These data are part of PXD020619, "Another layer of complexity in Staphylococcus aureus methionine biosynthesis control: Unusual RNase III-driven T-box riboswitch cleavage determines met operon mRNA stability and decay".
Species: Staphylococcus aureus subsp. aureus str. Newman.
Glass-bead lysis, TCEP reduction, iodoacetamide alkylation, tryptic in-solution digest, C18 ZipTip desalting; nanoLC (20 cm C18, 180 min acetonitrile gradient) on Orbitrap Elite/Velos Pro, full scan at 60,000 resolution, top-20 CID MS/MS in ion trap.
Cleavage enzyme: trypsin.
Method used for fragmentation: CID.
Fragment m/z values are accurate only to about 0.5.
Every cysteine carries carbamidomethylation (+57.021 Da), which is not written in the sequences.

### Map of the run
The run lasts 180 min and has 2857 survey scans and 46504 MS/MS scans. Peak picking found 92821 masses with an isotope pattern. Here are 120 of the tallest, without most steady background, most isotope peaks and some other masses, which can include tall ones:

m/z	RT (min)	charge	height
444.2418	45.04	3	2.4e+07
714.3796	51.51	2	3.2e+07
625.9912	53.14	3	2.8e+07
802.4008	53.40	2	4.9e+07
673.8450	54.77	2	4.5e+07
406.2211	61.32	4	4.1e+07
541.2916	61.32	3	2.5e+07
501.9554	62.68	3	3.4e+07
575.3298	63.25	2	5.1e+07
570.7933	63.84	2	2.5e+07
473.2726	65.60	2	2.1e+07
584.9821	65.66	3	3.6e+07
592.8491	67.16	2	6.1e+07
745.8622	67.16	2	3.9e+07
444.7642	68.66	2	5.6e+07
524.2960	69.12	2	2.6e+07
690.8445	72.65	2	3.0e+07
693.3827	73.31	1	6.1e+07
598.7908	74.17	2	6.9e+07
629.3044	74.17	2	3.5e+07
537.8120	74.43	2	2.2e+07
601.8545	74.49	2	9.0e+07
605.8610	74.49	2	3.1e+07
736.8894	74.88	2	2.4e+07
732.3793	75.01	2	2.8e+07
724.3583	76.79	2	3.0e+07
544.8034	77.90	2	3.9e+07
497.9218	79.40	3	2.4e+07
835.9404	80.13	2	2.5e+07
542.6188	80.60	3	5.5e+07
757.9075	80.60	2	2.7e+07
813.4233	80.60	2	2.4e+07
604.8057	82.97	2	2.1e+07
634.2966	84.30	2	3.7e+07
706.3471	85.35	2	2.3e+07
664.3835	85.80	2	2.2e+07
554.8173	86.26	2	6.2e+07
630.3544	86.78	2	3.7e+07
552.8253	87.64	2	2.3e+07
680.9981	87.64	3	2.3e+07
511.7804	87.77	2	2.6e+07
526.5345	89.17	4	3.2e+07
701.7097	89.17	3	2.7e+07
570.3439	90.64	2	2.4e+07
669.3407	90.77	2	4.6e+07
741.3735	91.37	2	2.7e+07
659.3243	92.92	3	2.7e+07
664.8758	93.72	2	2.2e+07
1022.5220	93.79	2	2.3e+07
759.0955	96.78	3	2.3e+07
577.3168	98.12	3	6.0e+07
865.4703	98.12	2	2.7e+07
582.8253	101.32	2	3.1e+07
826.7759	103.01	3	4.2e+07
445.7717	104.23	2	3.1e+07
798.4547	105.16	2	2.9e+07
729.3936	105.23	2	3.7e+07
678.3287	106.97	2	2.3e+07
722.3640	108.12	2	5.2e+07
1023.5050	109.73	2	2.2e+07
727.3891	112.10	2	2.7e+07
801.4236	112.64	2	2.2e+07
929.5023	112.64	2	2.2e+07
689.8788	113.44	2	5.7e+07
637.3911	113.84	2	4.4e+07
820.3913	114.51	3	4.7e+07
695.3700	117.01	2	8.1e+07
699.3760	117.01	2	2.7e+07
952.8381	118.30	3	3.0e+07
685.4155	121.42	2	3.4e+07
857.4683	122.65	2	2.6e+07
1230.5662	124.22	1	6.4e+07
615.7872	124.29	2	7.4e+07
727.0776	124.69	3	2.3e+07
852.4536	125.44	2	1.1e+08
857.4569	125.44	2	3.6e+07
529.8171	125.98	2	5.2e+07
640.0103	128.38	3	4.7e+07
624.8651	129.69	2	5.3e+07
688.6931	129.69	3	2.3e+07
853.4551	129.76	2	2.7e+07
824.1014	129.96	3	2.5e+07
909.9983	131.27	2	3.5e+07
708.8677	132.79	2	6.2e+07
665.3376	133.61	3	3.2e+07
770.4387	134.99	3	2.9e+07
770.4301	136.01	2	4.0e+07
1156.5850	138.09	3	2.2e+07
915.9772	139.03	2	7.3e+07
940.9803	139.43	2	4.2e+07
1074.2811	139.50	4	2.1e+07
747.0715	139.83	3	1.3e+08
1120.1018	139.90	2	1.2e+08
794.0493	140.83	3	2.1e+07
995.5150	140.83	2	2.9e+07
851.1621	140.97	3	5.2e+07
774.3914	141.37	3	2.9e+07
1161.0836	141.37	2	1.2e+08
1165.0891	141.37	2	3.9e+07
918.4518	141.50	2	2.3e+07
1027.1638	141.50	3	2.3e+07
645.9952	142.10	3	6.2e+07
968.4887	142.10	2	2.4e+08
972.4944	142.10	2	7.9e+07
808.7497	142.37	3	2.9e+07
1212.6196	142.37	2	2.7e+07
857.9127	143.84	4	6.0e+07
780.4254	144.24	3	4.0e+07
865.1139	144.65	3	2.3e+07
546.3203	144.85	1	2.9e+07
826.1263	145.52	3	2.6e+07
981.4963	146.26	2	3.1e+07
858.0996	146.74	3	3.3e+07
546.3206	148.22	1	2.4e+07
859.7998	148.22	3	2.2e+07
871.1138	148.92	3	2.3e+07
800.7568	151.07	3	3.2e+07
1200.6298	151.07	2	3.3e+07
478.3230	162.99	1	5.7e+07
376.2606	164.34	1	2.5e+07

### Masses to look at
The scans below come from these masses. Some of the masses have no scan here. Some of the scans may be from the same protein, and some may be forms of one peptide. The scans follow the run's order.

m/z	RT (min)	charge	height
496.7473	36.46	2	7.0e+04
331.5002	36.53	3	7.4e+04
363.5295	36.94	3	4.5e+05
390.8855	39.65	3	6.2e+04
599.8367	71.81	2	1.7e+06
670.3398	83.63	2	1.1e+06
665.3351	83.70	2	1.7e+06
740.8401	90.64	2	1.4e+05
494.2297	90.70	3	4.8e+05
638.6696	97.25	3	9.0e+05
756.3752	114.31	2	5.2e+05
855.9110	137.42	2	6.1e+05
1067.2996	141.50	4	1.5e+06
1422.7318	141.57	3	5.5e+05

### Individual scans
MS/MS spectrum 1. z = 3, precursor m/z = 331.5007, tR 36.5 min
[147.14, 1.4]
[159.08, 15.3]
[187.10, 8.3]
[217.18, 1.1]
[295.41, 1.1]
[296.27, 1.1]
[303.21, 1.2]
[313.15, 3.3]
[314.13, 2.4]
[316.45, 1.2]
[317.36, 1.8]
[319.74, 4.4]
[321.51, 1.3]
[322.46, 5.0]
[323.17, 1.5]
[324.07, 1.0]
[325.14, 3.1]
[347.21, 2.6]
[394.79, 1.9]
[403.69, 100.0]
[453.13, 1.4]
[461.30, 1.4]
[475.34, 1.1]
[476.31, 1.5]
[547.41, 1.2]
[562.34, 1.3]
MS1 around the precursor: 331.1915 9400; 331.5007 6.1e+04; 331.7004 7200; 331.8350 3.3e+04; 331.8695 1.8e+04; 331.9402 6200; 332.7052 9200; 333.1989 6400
Rank 1: SVIMDHYK - 0.99
From: Nitrogen fixation protein NifU homolog (nifU, A0A0H3K7P3)
Peak identities: 347.21 (y5++), 403.69 (y6++), 187.10 (b2), 159.08 (a2)

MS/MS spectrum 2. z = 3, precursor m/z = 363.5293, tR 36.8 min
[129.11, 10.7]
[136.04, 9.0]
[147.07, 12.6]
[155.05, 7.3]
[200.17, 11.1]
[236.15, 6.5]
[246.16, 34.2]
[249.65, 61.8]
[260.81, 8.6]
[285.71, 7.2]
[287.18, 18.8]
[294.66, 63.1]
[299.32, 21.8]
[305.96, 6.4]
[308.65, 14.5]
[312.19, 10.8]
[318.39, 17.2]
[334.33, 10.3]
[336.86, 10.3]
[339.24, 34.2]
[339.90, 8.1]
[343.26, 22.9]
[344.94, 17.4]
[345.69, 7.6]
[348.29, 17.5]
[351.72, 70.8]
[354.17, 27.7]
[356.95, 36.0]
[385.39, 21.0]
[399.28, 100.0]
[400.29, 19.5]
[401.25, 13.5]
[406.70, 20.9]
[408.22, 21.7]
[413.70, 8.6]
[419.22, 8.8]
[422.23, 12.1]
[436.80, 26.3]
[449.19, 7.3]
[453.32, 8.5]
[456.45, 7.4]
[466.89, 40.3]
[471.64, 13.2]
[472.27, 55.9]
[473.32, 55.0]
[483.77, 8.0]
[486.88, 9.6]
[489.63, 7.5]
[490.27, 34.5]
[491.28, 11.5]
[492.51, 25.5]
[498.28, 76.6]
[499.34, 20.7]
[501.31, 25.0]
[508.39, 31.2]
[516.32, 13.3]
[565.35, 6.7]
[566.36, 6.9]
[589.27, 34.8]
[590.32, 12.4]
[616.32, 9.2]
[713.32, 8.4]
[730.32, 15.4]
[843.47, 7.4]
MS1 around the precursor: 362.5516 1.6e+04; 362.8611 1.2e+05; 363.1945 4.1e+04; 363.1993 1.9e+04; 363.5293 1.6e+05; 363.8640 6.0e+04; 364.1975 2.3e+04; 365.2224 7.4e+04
Rank 1: SEHVYNLVK - 0.98
From: NADPH-dependent oxidoreductase (NWMN_0373, A0A0H3KED1)
Peak identities: 147.07 (y1), 246.16 (y2), 436.80 (y7++), 501.31 (y8++), 354.17 (b3), 453.32 (b4), 616.32 (b5), 308.65 (b5++), 730.32 (b6), 843.47 (b7), 422.23 (b7++), 471.64 (b8++), 129.11 (y1-H2O), 136.04 (Y immonium)

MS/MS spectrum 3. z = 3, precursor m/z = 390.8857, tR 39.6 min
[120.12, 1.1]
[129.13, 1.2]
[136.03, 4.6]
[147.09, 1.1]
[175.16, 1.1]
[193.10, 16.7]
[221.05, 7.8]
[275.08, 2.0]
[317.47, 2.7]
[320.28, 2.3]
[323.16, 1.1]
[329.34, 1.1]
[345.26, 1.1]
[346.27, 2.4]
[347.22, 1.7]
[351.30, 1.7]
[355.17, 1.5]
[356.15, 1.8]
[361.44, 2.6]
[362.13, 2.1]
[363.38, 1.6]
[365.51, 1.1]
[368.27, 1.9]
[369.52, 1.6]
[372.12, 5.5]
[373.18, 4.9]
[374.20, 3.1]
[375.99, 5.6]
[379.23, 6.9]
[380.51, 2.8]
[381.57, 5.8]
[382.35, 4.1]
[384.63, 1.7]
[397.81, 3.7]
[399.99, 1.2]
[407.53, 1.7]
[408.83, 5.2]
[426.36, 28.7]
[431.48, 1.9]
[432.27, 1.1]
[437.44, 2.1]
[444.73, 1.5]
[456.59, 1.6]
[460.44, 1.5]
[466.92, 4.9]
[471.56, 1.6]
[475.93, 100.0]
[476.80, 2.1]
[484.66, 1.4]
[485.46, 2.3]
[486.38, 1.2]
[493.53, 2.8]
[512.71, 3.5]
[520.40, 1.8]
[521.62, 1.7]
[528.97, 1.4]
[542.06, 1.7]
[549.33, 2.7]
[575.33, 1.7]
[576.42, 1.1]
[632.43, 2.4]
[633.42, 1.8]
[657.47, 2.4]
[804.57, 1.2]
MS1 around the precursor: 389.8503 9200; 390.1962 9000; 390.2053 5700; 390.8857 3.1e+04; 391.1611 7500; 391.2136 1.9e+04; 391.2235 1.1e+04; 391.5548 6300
Rank 1: GYVGHHLFIK - 0.99
From: Uncharacterized protein (NWMN_2335, A0A0H3KAC0)
Peak identities: 657.47 (y5), 397.81 (y6++), 426.36 (y7++), 475.93 (y8++), 221.05 (b2), 320.28 (b3), 193.10 (a2), 136.03 (Y immonium)

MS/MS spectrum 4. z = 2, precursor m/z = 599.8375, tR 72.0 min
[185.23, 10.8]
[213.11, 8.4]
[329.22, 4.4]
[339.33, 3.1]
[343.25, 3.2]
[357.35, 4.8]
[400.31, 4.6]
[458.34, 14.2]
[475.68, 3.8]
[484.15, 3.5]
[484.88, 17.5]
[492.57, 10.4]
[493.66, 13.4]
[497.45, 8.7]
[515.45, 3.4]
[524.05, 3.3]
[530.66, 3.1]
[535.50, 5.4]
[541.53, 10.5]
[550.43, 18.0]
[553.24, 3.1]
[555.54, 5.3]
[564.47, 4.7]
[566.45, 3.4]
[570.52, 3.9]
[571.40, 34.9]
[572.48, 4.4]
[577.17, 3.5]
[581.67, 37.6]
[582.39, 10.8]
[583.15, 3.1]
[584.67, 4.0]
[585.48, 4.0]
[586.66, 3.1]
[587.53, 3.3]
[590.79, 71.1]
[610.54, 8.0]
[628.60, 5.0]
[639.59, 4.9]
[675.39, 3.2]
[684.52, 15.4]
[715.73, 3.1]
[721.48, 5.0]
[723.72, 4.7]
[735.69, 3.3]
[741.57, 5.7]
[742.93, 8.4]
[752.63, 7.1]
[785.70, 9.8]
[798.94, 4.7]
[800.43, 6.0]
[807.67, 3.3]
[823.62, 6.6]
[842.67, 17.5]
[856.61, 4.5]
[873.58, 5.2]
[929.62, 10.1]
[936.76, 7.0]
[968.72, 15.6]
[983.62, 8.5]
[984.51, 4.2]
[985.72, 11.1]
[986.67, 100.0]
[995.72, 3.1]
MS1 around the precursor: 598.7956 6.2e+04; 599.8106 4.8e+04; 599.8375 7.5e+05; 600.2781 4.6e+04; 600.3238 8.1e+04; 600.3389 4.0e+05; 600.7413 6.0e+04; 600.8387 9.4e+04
Rank 1: VIGSGTILDSAR[Label:13C(6)15N(4)] - 0.99
From: L-lactate dehydrogenase 1 (ldh1, A6QDL6)
Peak identities: 343.25 (y3), 458.34 (y4), 571.40 (y5), 684.52 (y6), 785.70 (y7), 842.67 (y8), 929.62 (y9), 986.67 (y10), 550.43 (y11++), 357.35 (b4), 515.45 (b6), 628.60 (b7), 741.57 (b8), 856.61 (b9), 484.88 (y10-H2O++), 541.53 (y11-H2O++), 339.33 (b4-H2O), 497.45 (b6-H2O), 610.54 (b7-H2O), 185.23 (y1 or a2), 590.79 (prec-H2O++), 572.48 (y5 13C)

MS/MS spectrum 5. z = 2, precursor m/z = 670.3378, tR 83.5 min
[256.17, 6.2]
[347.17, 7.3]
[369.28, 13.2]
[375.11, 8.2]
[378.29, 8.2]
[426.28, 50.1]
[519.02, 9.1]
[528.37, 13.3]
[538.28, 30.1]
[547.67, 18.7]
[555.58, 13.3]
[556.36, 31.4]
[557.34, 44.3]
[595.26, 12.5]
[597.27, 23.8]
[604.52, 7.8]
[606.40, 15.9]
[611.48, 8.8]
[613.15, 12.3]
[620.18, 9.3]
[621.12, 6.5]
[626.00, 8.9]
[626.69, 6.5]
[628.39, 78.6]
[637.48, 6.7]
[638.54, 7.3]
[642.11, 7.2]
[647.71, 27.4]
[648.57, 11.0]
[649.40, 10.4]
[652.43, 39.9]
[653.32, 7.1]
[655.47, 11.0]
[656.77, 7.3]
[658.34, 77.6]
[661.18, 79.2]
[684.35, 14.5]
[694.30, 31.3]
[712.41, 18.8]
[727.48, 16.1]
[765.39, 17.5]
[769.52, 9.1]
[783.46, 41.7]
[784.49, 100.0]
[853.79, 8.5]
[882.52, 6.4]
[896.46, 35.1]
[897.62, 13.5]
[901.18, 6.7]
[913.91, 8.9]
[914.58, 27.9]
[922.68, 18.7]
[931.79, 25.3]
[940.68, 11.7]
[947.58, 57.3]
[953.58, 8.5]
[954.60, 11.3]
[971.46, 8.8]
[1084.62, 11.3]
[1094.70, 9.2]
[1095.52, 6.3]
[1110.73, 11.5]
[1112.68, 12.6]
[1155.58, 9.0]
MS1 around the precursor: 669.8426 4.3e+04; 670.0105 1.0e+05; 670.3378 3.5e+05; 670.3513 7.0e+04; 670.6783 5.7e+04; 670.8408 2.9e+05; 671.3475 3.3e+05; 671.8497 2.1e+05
Rank 1: GATYYGVAMGLAR[Label:13C(6)15N(4)] - 0.99
From: L-lactate dehydrogenase 1 (ldh1, A6QDL6)
Peak identities: 256.17 (y2), 369.28 (y3), 426.28 (y4), 557.34 (y5), 628.39 (y6), 727.48 (y7), 784.49 (y8), 947.58 (y9), 1110.73 (y10), 606.40 (y11++), 642.11 (y12++), 556.36 (b5), 712.41 (b7), 783.46 (b8), 914.58 (b9), 971.46 (b10), 1084.62 (b11), 1155.58 (b12), 538.28 (b5-H2O), 595.26 (b6-H2O), 694.30 (b7-H2O), 765.39 (b8-H2O), 896.46 (b9-H2O), 953.58 (b10-H2O), 528.37 (a5), 684.35 (a7), 661.18 (prec-H2O++), 897.62 (b9-H2O 13C)

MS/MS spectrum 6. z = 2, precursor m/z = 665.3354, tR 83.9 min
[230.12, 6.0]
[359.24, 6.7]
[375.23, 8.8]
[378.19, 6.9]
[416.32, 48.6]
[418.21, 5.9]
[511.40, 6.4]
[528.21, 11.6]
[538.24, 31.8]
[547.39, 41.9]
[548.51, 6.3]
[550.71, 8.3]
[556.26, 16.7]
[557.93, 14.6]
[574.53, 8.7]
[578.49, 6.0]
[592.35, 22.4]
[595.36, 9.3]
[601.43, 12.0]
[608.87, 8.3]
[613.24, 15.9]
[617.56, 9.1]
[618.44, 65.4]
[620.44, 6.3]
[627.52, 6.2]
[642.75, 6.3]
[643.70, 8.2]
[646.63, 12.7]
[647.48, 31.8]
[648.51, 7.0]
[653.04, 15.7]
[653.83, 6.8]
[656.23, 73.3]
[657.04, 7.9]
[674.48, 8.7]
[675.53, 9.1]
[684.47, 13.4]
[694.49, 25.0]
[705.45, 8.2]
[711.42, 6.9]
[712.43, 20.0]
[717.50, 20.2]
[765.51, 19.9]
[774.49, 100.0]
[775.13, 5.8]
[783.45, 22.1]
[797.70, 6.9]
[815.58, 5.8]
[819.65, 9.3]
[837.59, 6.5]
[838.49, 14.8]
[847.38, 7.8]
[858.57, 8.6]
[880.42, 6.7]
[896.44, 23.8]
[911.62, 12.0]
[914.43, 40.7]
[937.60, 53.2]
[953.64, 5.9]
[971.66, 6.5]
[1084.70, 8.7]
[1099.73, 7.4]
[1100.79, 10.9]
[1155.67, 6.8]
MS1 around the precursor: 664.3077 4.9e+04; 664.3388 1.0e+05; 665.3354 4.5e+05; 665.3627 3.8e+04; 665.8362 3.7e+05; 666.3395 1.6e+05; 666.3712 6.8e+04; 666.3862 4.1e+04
Against scan 5, this peptide measures about 10.00 Da lighter. Shared peaks include that scan's b5, b7, b8, b9, b10, b11 and b12. Shifted by that mass: scan 5's y4 to 416.32, y5 to 547.39, y6 to 618.44, y7 to 717.50, y8 to 774.49.
Rank 1: GATYYGVAMGLAR - 0.99
From: L-lactate dehydrogenase 1 (ldh1, A6QDL6)
Peak identities: 416.32 (y4), 547.39 (y5), 618.44 (y6), 717.50 (y7), 774.49 (y8), 937.60 (y9), 230.12 (b3), 556.26 (b5), 613.24 (b6), 712.43 (b7), 783.45 (b8), 914.43 (b9), 971.66 (b10), 1084.70 (b11), 1155.67 (b12), 375.23 (b4-H2O), 538.24 (b5-H2O), 595.36 (b6-H2O), 694.49 (b7-H2O), 765.51 (b8-H2O), 896.44 (b9-H2O), 953.64 (b10-H2O), 601.43 (y6-NH3 or y11++), 656.23 (prec-H2O++), 548.51 (y5 13C)

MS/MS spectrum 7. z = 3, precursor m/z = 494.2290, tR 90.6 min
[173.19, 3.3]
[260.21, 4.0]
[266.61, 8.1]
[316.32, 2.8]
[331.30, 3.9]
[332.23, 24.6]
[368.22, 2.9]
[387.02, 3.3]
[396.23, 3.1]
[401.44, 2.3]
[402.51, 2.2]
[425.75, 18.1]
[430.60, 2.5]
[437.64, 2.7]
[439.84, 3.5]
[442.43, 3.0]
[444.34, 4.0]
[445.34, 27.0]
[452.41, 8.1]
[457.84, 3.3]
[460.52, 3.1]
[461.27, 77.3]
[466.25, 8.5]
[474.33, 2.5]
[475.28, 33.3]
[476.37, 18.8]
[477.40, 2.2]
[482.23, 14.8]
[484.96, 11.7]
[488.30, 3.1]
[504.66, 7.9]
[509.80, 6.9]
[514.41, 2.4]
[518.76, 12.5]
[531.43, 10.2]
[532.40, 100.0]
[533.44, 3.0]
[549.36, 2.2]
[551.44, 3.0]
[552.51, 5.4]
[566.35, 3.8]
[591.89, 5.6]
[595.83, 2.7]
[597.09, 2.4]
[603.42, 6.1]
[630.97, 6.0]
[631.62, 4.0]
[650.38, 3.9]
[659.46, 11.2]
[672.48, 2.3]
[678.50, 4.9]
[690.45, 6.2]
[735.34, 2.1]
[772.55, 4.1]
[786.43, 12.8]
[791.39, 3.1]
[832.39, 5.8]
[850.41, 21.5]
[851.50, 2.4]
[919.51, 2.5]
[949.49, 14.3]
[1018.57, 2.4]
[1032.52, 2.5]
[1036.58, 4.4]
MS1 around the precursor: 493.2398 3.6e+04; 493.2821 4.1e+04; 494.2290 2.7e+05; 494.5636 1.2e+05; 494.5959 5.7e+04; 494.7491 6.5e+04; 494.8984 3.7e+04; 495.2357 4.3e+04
Rank 1: YGFHDDDVSIFR[Label:13C(6)15N(4)] - 0.99
From: Iron-sulfur cluster assembly SufBD family protein SAV0846 (SAV0846, Q99VF9)
Peak identities: 332.23 (y2), 445.34 (y3), 532.40 (y4), 266.61 (y4++), 630.97 (y10++), 659.46 (y11++), 735.34 (b6), 850.41 (b7), 425.75 (b7++), 949.49 (b8), 475.28 (b8++), 1036.58 (b9), 518.76 (b9++), 514.41 (y4-H2O), 832.39 (b7-H2O), 466.25 (b8-H2O++), 533.44 (y4 13C), 851.50 (b7 13C)

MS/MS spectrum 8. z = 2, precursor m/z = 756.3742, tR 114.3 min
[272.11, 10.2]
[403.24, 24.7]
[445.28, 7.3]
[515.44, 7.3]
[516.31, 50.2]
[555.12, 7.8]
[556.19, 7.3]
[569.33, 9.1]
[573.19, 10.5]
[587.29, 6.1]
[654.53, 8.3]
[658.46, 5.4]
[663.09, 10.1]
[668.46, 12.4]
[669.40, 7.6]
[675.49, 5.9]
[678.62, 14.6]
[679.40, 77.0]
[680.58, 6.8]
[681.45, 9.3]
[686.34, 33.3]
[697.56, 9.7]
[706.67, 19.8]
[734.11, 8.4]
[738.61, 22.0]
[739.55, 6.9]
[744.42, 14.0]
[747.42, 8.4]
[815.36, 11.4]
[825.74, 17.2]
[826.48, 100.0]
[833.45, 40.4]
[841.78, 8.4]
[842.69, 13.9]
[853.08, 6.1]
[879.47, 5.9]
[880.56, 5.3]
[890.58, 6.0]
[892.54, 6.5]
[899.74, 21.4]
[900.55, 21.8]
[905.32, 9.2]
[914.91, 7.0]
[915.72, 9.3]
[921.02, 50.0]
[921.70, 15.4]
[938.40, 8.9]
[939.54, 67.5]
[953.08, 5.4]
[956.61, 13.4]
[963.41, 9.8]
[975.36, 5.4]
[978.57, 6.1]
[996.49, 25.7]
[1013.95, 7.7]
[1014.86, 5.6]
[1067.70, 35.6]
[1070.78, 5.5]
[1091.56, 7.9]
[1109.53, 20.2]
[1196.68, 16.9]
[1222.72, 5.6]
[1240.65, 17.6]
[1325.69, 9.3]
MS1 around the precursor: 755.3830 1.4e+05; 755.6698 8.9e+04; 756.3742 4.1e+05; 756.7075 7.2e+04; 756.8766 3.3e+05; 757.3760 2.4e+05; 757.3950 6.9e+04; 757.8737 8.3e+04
Rank 1: VSEEQLFYLMSR[Label:13C(6)15N(4)] - 0.99
From: Iron-sulfur cluster assembly SufBD family protein SAV0846 (SAV0846, Q99VF9)
Peak identities: 272.11 (y2), 403.24 (y3), 516.31 (y4), 679.40 (y5), 826.48 (y6), 939.54 (y7), 1067.70 (y8), 1196.68 (y9), 1325.69 (y10), 445.28 (b4), 573.19 (b5), 686.34 (b6), 833.45 (b7), 996.49 (b8), 1109.53 (b9), 1240.65 (b10), 654.53 (y10-H2O++), 668.46 (b6-H2O), 815.36 (b7-H2O), 978.57 (b8-H2O), 1091.56 (b9-H2O), 1222.72 (b10-H2O), 658.46 (a6), 747.42 (prec-H2O++), 680.58 (y5 13C)

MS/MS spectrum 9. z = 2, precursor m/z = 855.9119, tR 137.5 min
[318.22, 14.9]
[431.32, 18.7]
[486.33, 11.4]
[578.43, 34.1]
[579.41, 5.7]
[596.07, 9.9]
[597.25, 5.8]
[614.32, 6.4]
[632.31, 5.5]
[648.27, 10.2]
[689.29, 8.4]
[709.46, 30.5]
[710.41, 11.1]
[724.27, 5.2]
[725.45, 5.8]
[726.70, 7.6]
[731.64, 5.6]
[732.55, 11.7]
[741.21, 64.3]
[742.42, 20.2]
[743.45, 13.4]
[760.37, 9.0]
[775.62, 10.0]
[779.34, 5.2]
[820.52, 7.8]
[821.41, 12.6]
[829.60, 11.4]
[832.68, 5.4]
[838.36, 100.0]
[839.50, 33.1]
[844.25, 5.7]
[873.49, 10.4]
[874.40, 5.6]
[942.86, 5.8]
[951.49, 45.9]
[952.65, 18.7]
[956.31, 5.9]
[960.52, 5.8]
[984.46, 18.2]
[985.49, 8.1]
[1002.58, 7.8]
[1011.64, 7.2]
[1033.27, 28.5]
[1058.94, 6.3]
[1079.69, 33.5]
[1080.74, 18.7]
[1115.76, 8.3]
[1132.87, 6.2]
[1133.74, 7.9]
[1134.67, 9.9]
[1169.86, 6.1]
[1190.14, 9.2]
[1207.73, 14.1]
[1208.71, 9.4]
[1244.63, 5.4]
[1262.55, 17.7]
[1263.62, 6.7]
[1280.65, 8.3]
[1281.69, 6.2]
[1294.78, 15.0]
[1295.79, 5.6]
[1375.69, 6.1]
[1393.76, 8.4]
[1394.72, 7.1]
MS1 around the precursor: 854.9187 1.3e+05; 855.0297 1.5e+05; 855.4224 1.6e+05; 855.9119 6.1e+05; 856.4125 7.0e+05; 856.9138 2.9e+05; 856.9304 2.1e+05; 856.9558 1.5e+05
Rank 1: ETWSQQIEMFLGNK - 0.99
From: NADPH-dependent oxidoreductase (NWMN_0373, A0A0H3KED1)
Peak identities: 318.22 (y3), 431.32 (y4), 578.43 (y5), 709.46 (y6), 838.36 (y7), 951.49 (y8), 1079.69 (y9), 1207.73 (y10), 1294.78 (y11), 741.21 (y12++), 632.31 (b5), 760.37 (b6), 873.49 (b7), 1002.58 (b8), 1133.74 (b9), 1280.65 (b10), 1393.76 (b11), 820.52 (y7-H2O), 821.41 (y7-NH3), 486.33 (b4-H2O), 614.32 (b5-H2O), 984.46 (b8-H2O), 1262.55 (b10-H2O), 1375.69 (b11-H2O), 579.41 (y5 13C), 710.41 (y6 13C), 839.50 (y7 13C), 874.40 (b7 13C), 952.65 (y8 13C), 1080.74 (y9 13C), 1208.71 (y10 13C), 1281.69 (b10 13C), 1295.79 (y11 13C), 1394.72 (b11 13C)

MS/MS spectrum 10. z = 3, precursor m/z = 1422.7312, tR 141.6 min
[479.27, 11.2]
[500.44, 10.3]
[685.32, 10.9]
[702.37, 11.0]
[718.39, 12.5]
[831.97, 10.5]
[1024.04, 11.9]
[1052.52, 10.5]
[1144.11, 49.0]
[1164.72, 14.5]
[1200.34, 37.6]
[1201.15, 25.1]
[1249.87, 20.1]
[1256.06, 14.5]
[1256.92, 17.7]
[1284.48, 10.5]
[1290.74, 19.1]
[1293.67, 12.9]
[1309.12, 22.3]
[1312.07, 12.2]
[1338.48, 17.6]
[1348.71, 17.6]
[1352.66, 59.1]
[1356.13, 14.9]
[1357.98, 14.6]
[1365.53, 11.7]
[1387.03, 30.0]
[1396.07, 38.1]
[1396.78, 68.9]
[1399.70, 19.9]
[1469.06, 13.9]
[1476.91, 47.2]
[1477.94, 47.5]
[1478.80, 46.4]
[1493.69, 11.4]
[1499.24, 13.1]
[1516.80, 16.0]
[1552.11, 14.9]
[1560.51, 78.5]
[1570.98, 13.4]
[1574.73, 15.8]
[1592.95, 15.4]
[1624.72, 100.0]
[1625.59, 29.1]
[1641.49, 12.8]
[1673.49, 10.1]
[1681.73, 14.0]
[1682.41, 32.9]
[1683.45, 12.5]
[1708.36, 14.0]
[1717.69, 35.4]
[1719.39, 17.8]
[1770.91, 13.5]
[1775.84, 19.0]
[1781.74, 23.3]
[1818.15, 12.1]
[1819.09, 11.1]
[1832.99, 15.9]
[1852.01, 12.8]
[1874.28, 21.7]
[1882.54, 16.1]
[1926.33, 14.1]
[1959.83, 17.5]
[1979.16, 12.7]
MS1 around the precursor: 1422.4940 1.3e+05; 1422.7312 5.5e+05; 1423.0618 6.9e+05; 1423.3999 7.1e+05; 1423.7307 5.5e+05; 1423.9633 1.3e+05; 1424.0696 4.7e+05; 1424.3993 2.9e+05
Rank 1: VIGFSSNEADKYDEQALLAQIRPEDLQAYGLIPEFIGR - 0.90
From: ATP-dependent Clp protease ATP-binding subunit ClpX (clpX, A6QHK8)
Peak identities: 718.39 (y6), 1164.72 (y10), 1476.91 (y13), 1818.15 (y16), 1144.11 (y20++), 1200.34 (y21++), 1256.92 (y22++), 1356.13 (y24++), 1477.94 (y26++), 1681.73 (y29++), 1781.74 (y31++), 1338.48 (b24++), 1396.07 (b25++), 1552.11 (b28++), 1574.73 (y14-NH3), 1293.67 (b12-H2O), 1624.72 (b29-H2O++ or b29-NH3++), 1819.09 (y16 13C)

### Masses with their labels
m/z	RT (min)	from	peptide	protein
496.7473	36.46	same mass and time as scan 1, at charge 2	SVIMDHYK	nifU
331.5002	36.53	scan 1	SVIMDHYK	nifU
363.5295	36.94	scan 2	SEHVYNLVK	NADPH-dependent oxidoreductase (A0A0H3KED1)
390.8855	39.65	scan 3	GYVGHHLFIK	Uncharacterized protein (A0A0H3KAC0)
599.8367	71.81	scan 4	VIGSGTILDSAR[Label:13C(6)15N(4)]	ldh1
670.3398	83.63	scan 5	GATYYGVAMGLAR[Label:13C(6)15N(4)]	ldh1
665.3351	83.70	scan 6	GATYYGVAMGLAR	ldh1
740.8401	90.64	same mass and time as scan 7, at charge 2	YGFHDDDVSIFR[Label:13C(6)15N(4)]	SAV0846
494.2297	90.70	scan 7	YGFHDDDVSIFR[Label:13C(6)15N(4)]	SAV0846
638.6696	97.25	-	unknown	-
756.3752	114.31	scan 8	VSEEQLFYLMSR[Label:13C(6)15N(4)]	SAV0846
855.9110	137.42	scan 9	ETWSQQIEMFLGNK	NADPH-dependent oxidoreductase (A0A0H3KED1)
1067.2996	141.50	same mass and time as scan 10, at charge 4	VIGFSSNEADKYDEQALLAQIRPEDLQAYGLIPEFIGR	clpX
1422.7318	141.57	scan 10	VIGFSSNEADKYDEQALLAQIRPEDLQAYGLIPEFIGR	clpX

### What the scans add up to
- Scans 2 and 9: 2 peptides of NADPH-dependent oxidoreductase (NWMN_0373, A0A0H3KED1). These scans cover residues 2-10 and 221-234 of its 251 residues.
- Scans 4, 5 and 6: 2 peptides of L-lactate dehydrogenase 1 (ldh1, A6QDL6). These scans cover residues 144-155 and 230-242 of its 317 residues.
- Scans 7 and 8: 2 peptides of Iron-sulfur cluster assembly SufBD family protein SAV0846 (SAV0846, Q99VF9). These scans cover residues 13-24 and 410-421 of its 465 residues.